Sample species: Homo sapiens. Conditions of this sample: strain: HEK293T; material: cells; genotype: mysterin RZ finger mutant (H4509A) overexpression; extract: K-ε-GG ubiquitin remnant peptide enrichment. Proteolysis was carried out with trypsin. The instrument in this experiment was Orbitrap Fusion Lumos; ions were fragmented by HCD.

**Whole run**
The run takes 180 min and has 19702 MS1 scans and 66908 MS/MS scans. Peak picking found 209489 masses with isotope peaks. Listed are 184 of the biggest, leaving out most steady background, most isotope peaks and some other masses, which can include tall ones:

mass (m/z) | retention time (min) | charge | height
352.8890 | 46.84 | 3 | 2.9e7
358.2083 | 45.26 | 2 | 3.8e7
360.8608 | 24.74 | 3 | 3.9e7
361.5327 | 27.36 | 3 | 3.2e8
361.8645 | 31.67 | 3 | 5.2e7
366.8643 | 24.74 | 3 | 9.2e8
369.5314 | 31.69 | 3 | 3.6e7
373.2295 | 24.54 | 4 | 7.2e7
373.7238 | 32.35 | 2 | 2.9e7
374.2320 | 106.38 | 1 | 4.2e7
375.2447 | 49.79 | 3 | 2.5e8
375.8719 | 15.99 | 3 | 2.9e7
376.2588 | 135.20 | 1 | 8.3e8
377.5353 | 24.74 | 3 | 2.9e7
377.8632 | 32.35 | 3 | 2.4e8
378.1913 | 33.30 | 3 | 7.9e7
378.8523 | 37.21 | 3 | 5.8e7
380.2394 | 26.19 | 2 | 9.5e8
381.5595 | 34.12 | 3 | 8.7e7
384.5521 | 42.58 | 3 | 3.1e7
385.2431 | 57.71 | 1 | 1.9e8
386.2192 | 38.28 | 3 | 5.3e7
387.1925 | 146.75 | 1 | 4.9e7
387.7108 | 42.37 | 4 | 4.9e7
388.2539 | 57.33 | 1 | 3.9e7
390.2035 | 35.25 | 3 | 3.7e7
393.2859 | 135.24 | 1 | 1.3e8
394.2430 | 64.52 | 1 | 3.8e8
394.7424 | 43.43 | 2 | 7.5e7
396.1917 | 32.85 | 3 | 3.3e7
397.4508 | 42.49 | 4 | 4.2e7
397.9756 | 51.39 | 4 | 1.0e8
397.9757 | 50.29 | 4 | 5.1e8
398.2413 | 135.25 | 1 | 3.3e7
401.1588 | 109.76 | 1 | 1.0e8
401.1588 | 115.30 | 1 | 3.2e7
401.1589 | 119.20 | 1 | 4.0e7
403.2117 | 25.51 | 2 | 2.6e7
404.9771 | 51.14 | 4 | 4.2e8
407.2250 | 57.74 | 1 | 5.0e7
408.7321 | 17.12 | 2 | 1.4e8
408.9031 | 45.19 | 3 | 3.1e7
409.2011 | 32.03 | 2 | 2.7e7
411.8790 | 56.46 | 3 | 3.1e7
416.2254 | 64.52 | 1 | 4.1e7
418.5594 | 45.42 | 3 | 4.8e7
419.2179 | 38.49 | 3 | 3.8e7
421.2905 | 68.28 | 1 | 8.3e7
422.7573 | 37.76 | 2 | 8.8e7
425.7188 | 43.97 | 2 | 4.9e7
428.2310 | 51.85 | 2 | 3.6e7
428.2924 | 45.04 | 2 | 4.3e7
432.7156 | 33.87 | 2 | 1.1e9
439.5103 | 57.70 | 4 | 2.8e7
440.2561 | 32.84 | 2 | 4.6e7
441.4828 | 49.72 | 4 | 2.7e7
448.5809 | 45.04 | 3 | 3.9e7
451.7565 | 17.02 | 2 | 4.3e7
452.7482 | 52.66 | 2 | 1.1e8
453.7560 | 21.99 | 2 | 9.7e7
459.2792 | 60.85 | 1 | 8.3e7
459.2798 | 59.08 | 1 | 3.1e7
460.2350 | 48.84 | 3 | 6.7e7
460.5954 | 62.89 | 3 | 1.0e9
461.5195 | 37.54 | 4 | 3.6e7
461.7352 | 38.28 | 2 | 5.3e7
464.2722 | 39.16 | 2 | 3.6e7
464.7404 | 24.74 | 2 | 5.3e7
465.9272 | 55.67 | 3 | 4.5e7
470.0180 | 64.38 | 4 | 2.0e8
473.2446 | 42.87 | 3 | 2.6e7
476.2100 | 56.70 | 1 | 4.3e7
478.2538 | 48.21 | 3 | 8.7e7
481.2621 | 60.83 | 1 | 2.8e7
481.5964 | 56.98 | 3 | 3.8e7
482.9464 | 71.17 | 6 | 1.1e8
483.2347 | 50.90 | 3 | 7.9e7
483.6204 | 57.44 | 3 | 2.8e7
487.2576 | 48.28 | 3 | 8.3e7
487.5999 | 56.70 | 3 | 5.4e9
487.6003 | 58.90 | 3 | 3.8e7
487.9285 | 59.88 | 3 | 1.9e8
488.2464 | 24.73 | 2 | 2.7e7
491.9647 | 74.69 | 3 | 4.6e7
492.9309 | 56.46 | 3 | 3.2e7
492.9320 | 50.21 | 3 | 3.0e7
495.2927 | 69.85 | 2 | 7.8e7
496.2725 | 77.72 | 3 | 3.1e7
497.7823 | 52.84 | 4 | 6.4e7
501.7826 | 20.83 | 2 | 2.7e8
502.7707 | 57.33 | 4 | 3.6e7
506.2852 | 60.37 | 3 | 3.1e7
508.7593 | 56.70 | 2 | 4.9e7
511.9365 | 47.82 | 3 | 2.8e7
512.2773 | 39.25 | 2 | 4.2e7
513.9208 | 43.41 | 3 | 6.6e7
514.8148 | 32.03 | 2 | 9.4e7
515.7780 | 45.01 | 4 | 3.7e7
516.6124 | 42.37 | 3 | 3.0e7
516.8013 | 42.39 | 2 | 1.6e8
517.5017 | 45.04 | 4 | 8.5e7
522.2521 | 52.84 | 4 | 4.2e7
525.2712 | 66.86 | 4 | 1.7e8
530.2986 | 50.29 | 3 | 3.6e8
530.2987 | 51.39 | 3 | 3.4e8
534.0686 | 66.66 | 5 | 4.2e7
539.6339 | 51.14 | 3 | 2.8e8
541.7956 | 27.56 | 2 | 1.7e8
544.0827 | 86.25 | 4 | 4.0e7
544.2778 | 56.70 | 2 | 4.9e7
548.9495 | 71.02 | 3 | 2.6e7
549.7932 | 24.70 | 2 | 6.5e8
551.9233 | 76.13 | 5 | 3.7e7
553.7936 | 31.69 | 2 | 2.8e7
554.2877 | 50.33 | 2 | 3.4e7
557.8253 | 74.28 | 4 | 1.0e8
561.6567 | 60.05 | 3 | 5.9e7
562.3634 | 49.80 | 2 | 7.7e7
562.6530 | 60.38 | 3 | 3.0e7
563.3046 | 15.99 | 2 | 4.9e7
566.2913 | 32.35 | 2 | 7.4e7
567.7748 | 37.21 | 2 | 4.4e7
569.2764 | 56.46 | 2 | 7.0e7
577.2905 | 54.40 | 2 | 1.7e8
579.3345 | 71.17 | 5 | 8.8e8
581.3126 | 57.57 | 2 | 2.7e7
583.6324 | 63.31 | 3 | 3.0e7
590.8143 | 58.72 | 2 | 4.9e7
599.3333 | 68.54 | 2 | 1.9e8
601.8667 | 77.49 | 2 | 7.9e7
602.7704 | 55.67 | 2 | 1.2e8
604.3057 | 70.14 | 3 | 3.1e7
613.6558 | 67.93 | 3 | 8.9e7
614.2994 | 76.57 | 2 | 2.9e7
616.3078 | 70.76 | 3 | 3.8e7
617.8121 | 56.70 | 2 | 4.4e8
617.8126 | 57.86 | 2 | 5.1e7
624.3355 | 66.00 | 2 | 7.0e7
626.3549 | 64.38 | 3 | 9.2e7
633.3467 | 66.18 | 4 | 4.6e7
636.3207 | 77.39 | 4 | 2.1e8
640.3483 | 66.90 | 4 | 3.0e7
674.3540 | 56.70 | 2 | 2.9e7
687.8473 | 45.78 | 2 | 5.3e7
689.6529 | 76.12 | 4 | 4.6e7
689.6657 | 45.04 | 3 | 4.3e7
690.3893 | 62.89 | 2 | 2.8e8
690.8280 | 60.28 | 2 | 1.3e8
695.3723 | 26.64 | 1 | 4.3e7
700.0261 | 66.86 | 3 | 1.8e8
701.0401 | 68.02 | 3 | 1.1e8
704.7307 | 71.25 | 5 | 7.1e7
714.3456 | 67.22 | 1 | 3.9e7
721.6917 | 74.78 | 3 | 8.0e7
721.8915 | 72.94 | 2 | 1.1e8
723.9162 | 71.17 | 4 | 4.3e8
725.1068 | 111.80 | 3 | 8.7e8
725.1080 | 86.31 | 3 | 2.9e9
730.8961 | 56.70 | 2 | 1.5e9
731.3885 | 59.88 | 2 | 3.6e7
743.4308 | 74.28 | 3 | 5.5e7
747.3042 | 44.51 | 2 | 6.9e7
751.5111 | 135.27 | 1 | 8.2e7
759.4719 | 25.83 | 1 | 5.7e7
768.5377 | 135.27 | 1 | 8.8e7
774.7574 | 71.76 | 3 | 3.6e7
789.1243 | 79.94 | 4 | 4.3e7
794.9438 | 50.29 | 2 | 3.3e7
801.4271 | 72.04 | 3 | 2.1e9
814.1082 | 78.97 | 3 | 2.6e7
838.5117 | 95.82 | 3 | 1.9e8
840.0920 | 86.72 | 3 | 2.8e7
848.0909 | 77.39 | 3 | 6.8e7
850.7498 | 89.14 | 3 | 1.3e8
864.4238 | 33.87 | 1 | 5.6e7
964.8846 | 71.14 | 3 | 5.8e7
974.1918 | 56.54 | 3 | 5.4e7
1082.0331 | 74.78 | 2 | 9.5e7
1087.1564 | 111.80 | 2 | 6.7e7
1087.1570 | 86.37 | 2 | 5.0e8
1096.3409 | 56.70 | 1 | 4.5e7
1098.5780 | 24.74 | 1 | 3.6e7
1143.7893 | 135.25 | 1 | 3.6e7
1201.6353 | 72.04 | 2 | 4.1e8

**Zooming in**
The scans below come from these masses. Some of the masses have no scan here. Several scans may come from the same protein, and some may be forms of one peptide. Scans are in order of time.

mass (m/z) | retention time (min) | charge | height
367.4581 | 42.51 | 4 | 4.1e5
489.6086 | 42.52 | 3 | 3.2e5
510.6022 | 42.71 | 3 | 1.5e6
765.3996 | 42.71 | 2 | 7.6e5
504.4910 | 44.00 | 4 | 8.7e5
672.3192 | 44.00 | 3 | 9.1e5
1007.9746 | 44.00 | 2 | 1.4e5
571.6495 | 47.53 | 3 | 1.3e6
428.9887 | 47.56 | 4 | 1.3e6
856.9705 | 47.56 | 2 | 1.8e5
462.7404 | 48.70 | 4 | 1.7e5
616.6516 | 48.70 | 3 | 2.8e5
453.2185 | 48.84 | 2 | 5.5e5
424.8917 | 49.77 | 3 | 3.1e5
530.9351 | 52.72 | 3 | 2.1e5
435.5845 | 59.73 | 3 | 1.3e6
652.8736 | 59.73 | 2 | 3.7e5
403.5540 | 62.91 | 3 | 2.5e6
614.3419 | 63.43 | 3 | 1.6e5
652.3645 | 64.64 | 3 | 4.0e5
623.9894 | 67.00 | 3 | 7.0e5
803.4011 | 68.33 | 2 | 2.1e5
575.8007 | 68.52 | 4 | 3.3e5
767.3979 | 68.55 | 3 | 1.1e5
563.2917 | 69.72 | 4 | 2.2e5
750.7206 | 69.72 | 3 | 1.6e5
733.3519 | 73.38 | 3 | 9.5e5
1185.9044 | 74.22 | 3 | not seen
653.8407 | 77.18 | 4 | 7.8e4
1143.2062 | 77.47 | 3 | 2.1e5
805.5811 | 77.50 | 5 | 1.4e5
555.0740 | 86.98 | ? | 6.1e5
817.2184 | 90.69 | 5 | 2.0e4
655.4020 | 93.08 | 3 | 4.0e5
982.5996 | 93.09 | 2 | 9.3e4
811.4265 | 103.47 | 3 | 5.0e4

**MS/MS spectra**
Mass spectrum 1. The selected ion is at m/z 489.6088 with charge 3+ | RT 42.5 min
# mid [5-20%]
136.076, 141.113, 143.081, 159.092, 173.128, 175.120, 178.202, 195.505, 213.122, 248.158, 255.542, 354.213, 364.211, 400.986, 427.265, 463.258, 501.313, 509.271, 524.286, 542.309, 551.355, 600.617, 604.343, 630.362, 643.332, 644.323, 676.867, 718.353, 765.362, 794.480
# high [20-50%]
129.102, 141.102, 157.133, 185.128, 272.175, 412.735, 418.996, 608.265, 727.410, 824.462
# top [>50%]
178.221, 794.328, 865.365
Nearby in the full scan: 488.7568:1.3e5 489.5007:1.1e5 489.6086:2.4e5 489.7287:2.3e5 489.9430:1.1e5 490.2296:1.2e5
Assignment: LWK(gg)TPPETKPR
Posterior probability: 99%
Source protein: Synaptosomal-associated protein 47 (SNAP47, Q5SQN1)
Assignments:
y7+	824.462
y7++	412.735
y6+	727.410
y2+	272.175
y8++	463.258
y6++	364.211
y1+	175.120
y5+	630.362
y4+	501.313
immonium W	159.092
b3+	542.309

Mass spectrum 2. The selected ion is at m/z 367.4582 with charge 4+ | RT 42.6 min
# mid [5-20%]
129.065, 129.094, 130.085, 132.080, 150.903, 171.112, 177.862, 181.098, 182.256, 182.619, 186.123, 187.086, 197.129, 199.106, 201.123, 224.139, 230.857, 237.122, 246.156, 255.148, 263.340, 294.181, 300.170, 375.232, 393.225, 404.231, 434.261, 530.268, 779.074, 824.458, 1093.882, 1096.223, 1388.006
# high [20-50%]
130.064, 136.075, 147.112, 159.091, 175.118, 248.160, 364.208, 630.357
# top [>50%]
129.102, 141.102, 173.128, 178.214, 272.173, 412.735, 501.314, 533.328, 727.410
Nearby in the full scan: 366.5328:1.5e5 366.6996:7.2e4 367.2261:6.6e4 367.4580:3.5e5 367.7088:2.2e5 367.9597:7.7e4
The same neutral mass as scan 1, in a different charge state and at about the same time. The peaks in common include scan 1's y1+, y2+, y4+, y5+, y6+, y6++, y7+ and y7++.
Assignment: LWK(gg)TPPETKPR
Posterior probability: 99%
Source protein: Synaptosomal-associated protein 47 (SNAP47, Q5SQN1)
Assignments:
y6+	727.410
y7++	412.735
y2+	272.173
y4+	501.314
y6++	364.208
y1+	175.118
immonium W	159.091
y5+	630.357
b2+	300.170
y7+	824.458
y2-NH3+	255.148
WK(gg)T internal	530.268

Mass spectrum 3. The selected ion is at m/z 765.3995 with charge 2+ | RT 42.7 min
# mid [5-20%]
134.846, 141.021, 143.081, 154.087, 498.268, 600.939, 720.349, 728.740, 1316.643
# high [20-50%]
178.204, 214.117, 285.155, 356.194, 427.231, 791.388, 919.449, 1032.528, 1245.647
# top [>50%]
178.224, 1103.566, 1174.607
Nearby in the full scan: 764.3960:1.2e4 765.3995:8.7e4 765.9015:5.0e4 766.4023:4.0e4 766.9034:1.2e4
Assignment: AAAAAAALQAK(gg)SDEK
Posterior probability: 95%
Source protein: Large ribosomal subunit protein uL4 (RPL4, P36578)
Assignments:
y10+	1174.607
y9+	1103.566
b5+	356.194
y7+	919.449
y11+	1245.647
b4+	285.155
y8+	1032.528
b6+	427.231
b3+	214.117
y6+	791.388
b7+	498.268
y5+	720.349
b2+	143.081

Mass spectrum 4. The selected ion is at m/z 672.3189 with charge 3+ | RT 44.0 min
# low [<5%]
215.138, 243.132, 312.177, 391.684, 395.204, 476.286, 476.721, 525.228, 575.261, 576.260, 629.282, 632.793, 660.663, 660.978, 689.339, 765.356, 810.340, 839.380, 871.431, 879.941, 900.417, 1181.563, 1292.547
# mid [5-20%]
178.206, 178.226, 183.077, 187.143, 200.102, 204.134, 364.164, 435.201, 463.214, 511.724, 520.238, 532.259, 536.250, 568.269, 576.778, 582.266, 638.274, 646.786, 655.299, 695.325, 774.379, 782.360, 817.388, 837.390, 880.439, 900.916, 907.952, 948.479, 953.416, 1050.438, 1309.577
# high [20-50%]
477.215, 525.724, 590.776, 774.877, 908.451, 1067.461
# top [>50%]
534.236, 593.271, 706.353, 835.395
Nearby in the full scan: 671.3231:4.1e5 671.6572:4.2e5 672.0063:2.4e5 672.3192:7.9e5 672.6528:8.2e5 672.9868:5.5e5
Assignment: TGVHHYSGNNIELGTAC(cam)GK
Posterior probability: 99%
Source protein: Large ribosomal subunit protein eL30 (RPL30, P62888)
Assignments:
b10++	534.236
y8+	835.395
y6+	593.271
y7+	706.353
b10+	1067.461
b10-NH3++	525.724
b11++	590.776
b9++	477.215
y8-H2O+	817.388
y3+	364.164
b9+	953.416
b12++	655.299
b12-NH3++	646.786
y4+	435.201
b6+	695.325
y9+	948.479
b5+	532.259
b10-NH3+	1050.438
b11-NH3++	582.266
y5+	536.250
y2+	204.134
b12+	1309.577
b7+	782.360
b8+	839.380
b4+	395.204
b10-H2O++	525.228
IE-CO internal	215.138
b7++	391.684
IE internal	243.132
y6-H2O+	575.261

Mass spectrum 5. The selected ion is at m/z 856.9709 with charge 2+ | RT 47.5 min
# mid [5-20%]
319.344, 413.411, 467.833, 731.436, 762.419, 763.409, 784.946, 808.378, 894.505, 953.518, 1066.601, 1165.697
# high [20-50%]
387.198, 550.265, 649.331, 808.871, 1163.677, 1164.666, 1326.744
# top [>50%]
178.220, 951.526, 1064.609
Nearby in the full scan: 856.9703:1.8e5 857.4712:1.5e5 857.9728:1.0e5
Assignment: SGK(gg)YVLGYK(gg)QTLK
Posterior probability: 85%
Source protein: Large ribosomal subunit protein eL30 (RPL30, P62888)
Assignments:
y7+	951.526
y8+	1064.609
y9+	1163.677
b3+	387.198
y10+	1326.744
b5+	649.331
b4+	550.265
y6+	894.505
b6+	762.419
y5+	731.436
y11++	784.946

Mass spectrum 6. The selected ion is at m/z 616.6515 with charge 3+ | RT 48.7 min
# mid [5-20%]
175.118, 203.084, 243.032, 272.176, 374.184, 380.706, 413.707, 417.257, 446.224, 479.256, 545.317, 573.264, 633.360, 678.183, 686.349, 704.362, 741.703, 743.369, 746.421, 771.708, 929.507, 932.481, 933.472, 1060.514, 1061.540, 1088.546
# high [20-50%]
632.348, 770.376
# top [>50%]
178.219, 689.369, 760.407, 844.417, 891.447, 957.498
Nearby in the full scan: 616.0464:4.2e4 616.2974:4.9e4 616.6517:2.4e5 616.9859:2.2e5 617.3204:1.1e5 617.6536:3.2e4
Assignment: TRGEELTGLMAGSQK(gg)R
Posterior probability: 99%
Source protein: Synaptosomal-associated protein 47 (SNAP47, Q5SQN1)
Assignments:
b8+	844.417
y6+	760.407
y5+	689.369
b9+	957.498
y7+	891.447
b7-NH3+	770.376
y4+	632.348
b9++	479.256
y6++	380.706
b6+	686.349
b10+	1088.546
b5+	573.264
a9+	929.507
y1+	175.118
b8-H2O++	413.707
y9+	1061.540
y3+	545.317
y6-NH3+	743.369
MA internal	203.084
y7++	446.224
y2+	417.257

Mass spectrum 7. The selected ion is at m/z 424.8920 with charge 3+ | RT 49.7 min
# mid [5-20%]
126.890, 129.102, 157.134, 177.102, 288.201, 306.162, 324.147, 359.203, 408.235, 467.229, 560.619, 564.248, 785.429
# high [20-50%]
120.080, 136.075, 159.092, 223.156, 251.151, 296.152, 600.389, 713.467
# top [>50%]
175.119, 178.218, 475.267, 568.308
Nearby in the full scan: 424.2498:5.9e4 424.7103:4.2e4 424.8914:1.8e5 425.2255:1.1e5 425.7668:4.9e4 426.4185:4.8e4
Assignment: HWFSSLRPSR
Posterior probability: 90%
Source protein: Synaptosomal-associated protein 47 (SNAP47, Q5SQN1)
Assignments:
y9++	568.308
y1+	175.119
y8++	475.267
immonium W	159.092
immonium F	120.080
a2+	296.152
y3+	359.203
b2+	324.147
y7-NH3+	785.429

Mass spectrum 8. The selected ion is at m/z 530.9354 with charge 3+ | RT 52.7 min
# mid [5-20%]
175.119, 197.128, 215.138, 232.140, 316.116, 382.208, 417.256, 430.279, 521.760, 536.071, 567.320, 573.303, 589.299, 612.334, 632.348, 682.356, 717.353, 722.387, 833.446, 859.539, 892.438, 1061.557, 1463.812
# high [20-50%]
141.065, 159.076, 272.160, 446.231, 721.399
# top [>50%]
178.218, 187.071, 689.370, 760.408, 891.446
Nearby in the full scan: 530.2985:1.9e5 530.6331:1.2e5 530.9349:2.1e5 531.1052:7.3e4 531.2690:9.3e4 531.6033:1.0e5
Against scan 6, the neutral mass is about 257.15 Da lighter. Shared peaks include that scan's y1+, y2+, y4+, y5+, y6+, y7+, y7++ and y9+. Shifted by that mass: that scan's b5+ to 316.116 (b3+ here).
Assignment: GEELTGLMAGSQK(gg)R
Posterior probability: 99%
Source protein: Synaptosomal-associated protein 47 (SNAP47, Q5SQN1)
Assignments:
y5+	689.370
y6+	760.408
y7+	891.446
b2+	187.071
a2+	159.076
y7++	446.231
LTG internal	272.160
y4+	632.348
LT internal	215.138
y9+	1061.557
y1+	175.119
LT-H2O internal	197.128
b3+	316.116
y2+	417.256

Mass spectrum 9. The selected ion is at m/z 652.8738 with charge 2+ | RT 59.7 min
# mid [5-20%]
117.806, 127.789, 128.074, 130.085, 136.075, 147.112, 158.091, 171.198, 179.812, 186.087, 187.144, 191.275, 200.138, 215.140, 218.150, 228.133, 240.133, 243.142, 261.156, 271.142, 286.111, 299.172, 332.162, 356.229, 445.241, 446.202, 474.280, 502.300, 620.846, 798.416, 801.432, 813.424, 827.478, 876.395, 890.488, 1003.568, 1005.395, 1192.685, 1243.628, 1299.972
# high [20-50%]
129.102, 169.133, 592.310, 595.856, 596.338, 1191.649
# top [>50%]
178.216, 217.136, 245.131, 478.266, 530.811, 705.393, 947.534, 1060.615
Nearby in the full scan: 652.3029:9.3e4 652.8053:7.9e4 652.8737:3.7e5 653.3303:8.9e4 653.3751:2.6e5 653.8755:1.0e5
Assignment: IMLK(gg)LNPYAK
Posterior probability: 99%
Source protein: Large ribosomal subunit protein uL4 (RPL4, P36578)
Assignments:
y8+	1060.615
a2+	217.136
y6+	705.393
y7+	947.534
y8++	530.811
b2+	245.131
y4+	478.266
y5+	592.310
y9++	596.338
y9+	1191.649
y1-H2O+	129.102
y1+	147.112
LK(gg) internal	356.229
LN internal	228.133
y2+	218.150
b6+	827.478
PYA internal	332.162
y1-NH3+	130.085
immonium Y	136.075
y2-H2O+	200.138
NPYA internal	446.202

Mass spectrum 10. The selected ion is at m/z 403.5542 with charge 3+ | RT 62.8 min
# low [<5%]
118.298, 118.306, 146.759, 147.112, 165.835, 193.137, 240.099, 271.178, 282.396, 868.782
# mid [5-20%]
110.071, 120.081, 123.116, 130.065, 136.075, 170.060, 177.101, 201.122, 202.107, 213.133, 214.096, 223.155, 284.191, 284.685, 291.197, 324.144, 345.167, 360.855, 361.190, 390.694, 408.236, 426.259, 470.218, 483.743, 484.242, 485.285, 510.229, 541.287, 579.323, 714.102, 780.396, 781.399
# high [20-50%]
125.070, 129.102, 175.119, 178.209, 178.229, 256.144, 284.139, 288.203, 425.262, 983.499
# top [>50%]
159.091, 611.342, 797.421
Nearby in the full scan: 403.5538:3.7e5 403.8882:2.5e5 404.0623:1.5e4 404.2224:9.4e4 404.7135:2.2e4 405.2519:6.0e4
Assignment: KPWWWHLR
Posterior probability: 99%
Source protein: Cystathionine beta-synthase (CBS, P35520)
Assignments:
y5+	797.421
y4+	611.342
immonium W	159.091
PW-CO internal	256.144
PW internal	284.139
y6+	983.499
y3+	425.262
y2+	288.203
y1+	175.119
y3-NH3+	408.236
immonium H	110.071
WH internal	324.144
y3++	213.133
PWW internal	470.218
y5-NH3+	780.396
y6-NH3++	483.743
y7+++	360.855
y2-NH3+	271.178

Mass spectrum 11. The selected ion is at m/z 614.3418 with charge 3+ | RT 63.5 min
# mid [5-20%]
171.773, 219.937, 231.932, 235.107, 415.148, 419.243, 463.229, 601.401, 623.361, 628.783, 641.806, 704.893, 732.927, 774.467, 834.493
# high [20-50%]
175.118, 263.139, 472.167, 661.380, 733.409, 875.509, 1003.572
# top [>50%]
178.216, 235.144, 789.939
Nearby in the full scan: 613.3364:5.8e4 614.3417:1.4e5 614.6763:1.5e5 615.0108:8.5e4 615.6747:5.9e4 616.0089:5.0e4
Assignment: YVLGYK(gg)QTLK(gg)MIR
Posterior probability: 85%
Source protein: Large ribosomal subunit protein eL30 (RPL30, P62888)
Assignments:
a2+	235.144
y11++	789.939
y6+	875.509
y7+	1003.572
y10++	733.409
y4+	661.380
b2+	263.139
y1+	175.118
y8++	623.361
y9++	704.893
GYK(gg) internal	463.229
y3+	419.243
y5+	774.467

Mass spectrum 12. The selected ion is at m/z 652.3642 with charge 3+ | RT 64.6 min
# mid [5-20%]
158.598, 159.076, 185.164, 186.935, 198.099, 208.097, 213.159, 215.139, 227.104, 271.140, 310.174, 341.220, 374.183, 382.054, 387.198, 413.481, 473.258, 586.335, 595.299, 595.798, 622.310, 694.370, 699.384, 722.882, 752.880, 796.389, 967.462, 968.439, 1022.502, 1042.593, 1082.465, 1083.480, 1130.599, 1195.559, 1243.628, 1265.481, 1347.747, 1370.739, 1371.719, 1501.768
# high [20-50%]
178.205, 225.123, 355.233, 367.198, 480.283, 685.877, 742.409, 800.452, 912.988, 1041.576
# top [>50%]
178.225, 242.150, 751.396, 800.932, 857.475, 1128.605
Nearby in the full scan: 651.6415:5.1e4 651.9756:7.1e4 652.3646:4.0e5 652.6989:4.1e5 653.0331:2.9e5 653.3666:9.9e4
Assignment: LQLVMK(gg)SGK(gg)YVLGYK
Posterior probability: 65%
Source protein: Large ribosomal subunit protein eL30 (RPL30, P62888), if the peptide is right
Assignments:
y9+	1128.605
b2+	242.150
y11++	751.396
y13++	857.475
y12++	800.932
y3+	367.198
y10++	685.877
y8+	1041.576
y4+	480.283
y6+	742.409
b3+	355.233
b2-NH3+	225.123
y14-NH3++	912.988
LV-CO internal	185.164
y10+	1370.739
y11+	1501.768
QLV internal	341.220
y2+	310.174
LV internal	213.159
MK(gg) internal	374.183
LVMK(gg) internal	586.335
VMK(gg) internal	473.258
K(gg)SG internal	387.198

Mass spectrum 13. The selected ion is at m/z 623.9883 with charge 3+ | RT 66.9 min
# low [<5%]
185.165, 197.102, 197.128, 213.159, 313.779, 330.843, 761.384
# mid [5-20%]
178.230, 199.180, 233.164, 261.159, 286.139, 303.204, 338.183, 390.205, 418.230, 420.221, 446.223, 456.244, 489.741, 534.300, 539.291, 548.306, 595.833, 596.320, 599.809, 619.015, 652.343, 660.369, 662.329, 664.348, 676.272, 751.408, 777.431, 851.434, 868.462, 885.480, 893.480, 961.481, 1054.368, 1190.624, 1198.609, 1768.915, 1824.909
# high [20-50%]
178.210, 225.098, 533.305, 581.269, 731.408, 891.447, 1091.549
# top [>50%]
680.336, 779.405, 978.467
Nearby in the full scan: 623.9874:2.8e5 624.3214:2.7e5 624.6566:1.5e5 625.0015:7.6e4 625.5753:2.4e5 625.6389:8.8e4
Assignment: no reliable match

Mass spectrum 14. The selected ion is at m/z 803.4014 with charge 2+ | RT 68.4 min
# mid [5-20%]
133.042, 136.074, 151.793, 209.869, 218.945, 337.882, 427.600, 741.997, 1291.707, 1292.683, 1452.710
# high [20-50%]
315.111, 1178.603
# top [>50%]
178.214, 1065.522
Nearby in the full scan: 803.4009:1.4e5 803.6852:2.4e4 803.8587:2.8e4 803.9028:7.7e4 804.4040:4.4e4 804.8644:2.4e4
Assignment: GPC(cam)IIYNEDNGIIK
Posterior probability: 60%
Source protein: Large ribosomal subunit protein uL4 (RPL4, P36578), if the peptide is right
Assignments:
y9+	1065.522
y10+	1178.603
b3+	315.111
y11+	1291.707
immonium C(cam)	133.042
immonium Y	136.074

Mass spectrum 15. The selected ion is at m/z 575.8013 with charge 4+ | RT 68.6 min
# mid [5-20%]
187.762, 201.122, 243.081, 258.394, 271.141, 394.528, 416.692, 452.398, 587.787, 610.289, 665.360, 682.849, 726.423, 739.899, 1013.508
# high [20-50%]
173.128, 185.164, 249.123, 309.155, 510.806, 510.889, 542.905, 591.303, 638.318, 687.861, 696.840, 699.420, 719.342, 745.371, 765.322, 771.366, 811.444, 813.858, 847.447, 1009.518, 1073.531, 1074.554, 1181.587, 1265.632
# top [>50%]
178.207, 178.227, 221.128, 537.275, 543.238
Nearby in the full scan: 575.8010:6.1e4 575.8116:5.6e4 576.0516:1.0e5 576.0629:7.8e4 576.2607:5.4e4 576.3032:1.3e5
Assignment: VAIHYINPPNPAK(gg)DNFTFK
Posterior probability: 85%
Source protein: mRNA export factor RAE1 (RAE1, P78406)
Assignments:
b7+	811.444
y9++	591.303
y9+	1181.587
y6+	771.366
y12++	745.371
y11++	696.840
y5-H2O+	638.318
y7+	1013.508

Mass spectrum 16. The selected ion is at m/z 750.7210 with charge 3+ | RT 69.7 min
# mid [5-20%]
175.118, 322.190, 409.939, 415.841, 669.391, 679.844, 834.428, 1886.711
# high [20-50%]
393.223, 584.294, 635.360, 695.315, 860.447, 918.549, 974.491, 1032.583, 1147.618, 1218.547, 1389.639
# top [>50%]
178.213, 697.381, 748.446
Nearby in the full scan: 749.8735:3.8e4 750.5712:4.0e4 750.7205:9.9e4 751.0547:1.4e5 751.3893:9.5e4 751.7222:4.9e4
Assignment: RGPC(cam)IIYNEDNGIIK(gg)AFR
Posterior probability: 99%
Source protein: Large ribosomal subunit protein uL4 (RPL4, P36578)
Assignments:
y5+	748.446
b6+	697.381
b5+	584.294
b7+	860.447
y4+	635.360
y7+	918.549
y9+	1147.618
b12+	1389.639
b12++	695.315
b10+	1218.547
y8+	1032.583
y3+	393.223
b8+	974.491
y2+	322.190
y1+	175.118

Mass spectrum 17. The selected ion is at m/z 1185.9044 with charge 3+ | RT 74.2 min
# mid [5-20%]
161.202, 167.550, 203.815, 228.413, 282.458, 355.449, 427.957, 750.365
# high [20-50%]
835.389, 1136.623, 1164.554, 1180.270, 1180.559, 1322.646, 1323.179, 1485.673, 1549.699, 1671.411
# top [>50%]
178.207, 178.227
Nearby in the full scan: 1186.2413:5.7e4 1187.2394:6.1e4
Assignment: KSEIEYYAMLAK(gg)TGVHHYSGNNIELGTAC(cam)GK
Posterior probability: 50%
Source protein: Large ribosomal subunit protein eL30 (RPL30, P62888), if the peptide is right
Assignments:
y27++	1549.699
y8+	835.389
y21++	1164.554
b6+	750.365

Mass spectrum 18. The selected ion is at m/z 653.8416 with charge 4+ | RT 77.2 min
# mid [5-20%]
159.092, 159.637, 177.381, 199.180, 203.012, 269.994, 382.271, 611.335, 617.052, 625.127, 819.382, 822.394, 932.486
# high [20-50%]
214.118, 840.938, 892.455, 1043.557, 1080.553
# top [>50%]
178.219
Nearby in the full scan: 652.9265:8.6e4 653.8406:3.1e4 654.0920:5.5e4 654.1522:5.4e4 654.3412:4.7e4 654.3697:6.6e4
Assignment: GFLKEEDLTEKK(gg)PWWWHLR
Posterior probability: 30%
Other candidates: GFLKEEDLTEK(gg)KPWWWHLR (prob. 30%)
These differ only in where the modification sits.
Source protein: Cystathionine beta-synthase (CBS, P35520), if the peptide is right
Assignments (best match):
y11++	840.938
y7+	1080.553
b7+	819.382
b8+	932.486
y4+	611.335
immonium W	159.092

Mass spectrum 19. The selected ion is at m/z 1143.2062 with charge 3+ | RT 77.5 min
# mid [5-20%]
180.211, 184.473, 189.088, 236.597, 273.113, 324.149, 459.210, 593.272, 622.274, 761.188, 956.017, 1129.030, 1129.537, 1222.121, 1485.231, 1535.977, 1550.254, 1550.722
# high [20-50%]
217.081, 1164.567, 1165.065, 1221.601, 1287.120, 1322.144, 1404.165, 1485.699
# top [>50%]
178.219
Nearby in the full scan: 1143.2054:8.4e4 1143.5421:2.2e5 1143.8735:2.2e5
Assignment: SEIEYYAMLAK(gg)TGVHHYSGNNIELGTAC(cam)GK
Posterior probability: 60%
Source protein: Large ribosomal subunit protein eL30 (RPL30, P62888), if the peptide is right
Assignments:
y24++	1322.144
y21++ 13C	1165.065
b2+	217.081
y21++	1164.567
y20++ 13C	1129.537
y6+	593.272
b5+	622.274
y26++	1485.231
b4+	459.210
a2+	189.088
y20++	1129.030

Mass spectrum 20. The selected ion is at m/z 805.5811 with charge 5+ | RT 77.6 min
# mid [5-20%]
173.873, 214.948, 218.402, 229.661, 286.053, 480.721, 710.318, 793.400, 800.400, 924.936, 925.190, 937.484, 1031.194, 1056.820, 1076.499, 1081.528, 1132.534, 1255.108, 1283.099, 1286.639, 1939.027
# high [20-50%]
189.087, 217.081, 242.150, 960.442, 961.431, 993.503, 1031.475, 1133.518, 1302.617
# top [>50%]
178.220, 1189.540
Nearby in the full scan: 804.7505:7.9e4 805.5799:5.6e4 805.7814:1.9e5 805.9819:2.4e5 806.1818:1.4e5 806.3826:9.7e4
Assignment: SEIEYYAMLAK(gg)TGVHHYSGNNIELGTAC(cam)GK(gg)YYR
Posterior probability: 25%
Source protein: Large ribosomal subunit protein eL30 (RPL30, P62888), if the peptide is right
Assignments:
y9+	1189.540
b2+	217.081
a2+	189.087
y7+	1031.475
y10+	1302.617
y6+	960.442
y8+	1132.534
y6++	480.721
y5+	800.400

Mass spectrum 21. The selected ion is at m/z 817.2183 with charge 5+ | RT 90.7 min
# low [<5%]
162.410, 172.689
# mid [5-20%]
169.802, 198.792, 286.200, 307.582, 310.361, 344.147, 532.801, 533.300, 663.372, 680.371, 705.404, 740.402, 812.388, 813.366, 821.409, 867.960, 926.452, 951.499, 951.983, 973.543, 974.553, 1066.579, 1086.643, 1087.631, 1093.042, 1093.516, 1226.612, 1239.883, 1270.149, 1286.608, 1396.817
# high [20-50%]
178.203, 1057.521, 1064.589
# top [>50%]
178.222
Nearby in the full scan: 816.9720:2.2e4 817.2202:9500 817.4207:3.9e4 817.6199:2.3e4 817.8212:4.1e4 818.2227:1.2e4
Assignment: AVTLHSAPPVLPADSSSPAVAPDLFWGTYRPHVYFGMK
Posterior probability: 60%
Source protein: Mannosyl-oligosaccharide glucosidase (MOGS, Q13724), if the peptide is right
Assignments:
y17++	1057.521
b11+	1086.643
y18++	1093.042
y21++	1226.612
b7+	680.371
y13-H2O++	812.388
y13++	821.409
b10+	973.543
y22++	1270.149

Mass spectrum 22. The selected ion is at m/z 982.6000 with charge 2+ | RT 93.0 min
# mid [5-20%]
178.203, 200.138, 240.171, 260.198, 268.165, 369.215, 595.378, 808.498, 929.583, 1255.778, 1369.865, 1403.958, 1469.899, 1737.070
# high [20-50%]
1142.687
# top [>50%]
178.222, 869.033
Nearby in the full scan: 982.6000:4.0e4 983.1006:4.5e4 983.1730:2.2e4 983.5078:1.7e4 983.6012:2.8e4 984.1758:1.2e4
Assignment: NIPGITLLNVSK(gg)LNILK
Posterior probability: 90%
Source protein: Large ribosomal subunit protein uL4 (RPL4, P36578)
Assignments:
y15++	869.033
y9+	1142.687
y15+	1737.070
y12+	1469.899
y10+	1255.778
a2+	200.138
y7+	929.583
IPG internal	268.165
PGIT internal	369.215
y2+	260.198

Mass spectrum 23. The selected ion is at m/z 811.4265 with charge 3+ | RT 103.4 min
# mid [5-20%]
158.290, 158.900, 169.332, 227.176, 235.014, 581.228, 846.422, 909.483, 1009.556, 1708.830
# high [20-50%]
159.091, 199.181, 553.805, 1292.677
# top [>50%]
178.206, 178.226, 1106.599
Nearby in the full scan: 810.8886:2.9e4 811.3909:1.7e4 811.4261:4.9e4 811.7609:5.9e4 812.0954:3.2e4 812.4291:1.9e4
Assignment: LLTELESPAWWPFSSK(gg)LWK
Posterior probability: 50%
Other candidates: LLTELESPAWWPFSSKLWK(gg) (prob. 10%)
These differ only in where the modification sits.
Source protein: Synaptosomal-associated protein 47 (SNAP47, Q5SQN1), if the peptide is right
Assignments (best match):
y8+	1106.599
immonium W	159.091
y8++	553.805
a2+	199.181
y9+	1292.677
b2+	227.176
y7+	1009.556

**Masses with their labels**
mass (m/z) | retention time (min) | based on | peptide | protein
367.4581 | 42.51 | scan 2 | LWK(gg)TPPETKPR | SNAP47
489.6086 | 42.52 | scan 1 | LWK(gg)TPPETKPR | SNAP47
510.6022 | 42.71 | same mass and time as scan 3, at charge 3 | AAAAAAALQAK(gg)SDEK | RPL4
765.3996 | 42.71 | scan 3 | AAAAAAALQAK(gg)SDEK | RPL4
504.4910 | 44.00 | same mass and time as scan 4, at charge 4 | TGVHHYSGNNIELGTAC(cam)GK | RPL30
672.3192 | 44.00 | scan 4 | TGVHHYSGNNIELGTAC(cam)GK | RPL30
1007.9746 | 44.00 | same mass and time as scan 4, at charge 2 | TGVHHYSGNNIELGTAC(cam)GK | RPL30
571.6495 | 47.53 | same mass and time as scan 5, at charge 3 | SGK(gg)YVLGYK(gg)QTLK | RPL30
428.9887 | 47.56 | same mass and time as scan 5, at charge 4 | SGK(gg)YVLGYK(gg)QTLK | RPL30
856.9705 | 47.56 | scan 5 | SGK(gg)YVLGYK(gg)QTLK | RPL30
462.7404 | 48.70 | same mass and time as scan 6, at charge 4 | TRGEELTGLMAGSQK(gg)R | SNAP47
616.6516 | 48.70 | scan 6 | TRGEELTGLMAGSQK(gg)R | SNAP47
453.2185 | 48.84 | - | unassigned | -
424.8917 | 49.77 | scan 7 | HWFSSLRPSR | SNAP47
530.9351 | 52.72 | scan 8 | GEELTGLMAGSQK(gg)R | SNAP47
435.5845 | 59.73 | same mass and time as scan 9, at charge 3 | IMLK(gg)LNPYAK | RPL4
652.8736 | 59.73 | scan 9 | IMLK(gg)LNPYAK | RPL4
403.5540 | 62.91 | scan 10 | KPWWWHLR | CBS
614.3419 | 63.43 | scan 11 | YVLGYK(gg)QTLK(gg)MIR | RPL30
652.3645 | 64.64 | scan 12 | LQLVMK(gg)SGK(gg)YVLGYK (uncertain) | RPL30, if the peptide is right
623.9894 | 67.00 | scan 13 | unassigned | -
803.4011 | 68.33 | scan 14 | GPC(cam)IIYNEDNGIIK (uncertain) | RPL4, if the peptide is right
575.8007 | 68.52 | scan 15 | VAIHYINPPNPAK(gg)DNFTFK | RAE1
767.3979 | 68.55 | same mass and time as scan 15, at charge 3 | VAIHYINPPNPAK(gg)DNFTFK | RAE1
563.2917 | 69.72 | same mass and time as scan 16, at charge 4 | RGPC(cam)IIYNEDNGIIK(gg)AFR | RPL4
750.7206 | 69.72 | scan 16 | RGPC(cam)IIYNEDNGIIK(gg)AFR | RPL4
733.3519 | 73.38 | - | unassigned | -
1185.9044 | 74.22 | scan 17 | KSEIEYYAMLAK(gg)TGVHHYSGNNIELGTAC(cam)GK (uncertain) | RPL30, if the peptide is right
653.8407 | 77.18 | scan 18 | GFLKEEDLTEKK(gg)PWWWHLR (only a guess) | CBS, if the peptide is right
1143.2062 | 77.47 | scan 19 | SEIEYYAMLAK(gg)TGVHHYSGNNIELGTAC(cam)GK (uncertain) | RPL30, if the peptide is right
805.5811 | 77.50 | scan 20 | SEIEYYAMLAK(gg)TGVHHYSGNNIELGTAC(cam)GK(gg)YYR (only a guess) | RPL30, if the peptide is right
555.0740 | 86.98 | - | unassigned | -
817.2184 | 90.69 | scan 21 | AVTLHSAPPVLPADSSSPAVAPDLFWGTYRPHVYFGMK (uncertain) | MOGS, if the peptide is right
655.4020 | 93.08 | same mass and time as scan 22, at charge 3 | NIPGITLLNVSK(gg)LNILK | RPL4
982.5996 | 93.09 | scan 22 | NIPGITLLNVSK(gg)LNILK | RPL4
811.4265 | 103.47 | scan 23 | LLTELESPAWWPFSSK(gg)LWK (uncertain) | SNAP47, if the peptide is right

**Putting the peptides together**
- Scans 1, 2, 6, 7 and 8: 4 peptides of Synaptosomal-associated protein 47 (SNAP47, Q5SQN1). These scans cover residues 123-132, 162-177 and 228-238 of its 464 residues. Scan 23 may belong here too.
- Scans 3, 9, 16 and 22: 4 peptides of Large ribosomal subunit protein uL4 (RPL4, P36578). These scans cover residues 205-239, 324-333 and 354-368 of its 427 residues. Scan 14 may belong here too.
- Scans 4, 5 and 11: 3 peptides of Large ribosomal subunit protein eL30 (RPL30, P62888). These scans cover residues 24-39 and 69-87 of its 115 residues. Scans 12, 17, 19 and 20 may belong here too.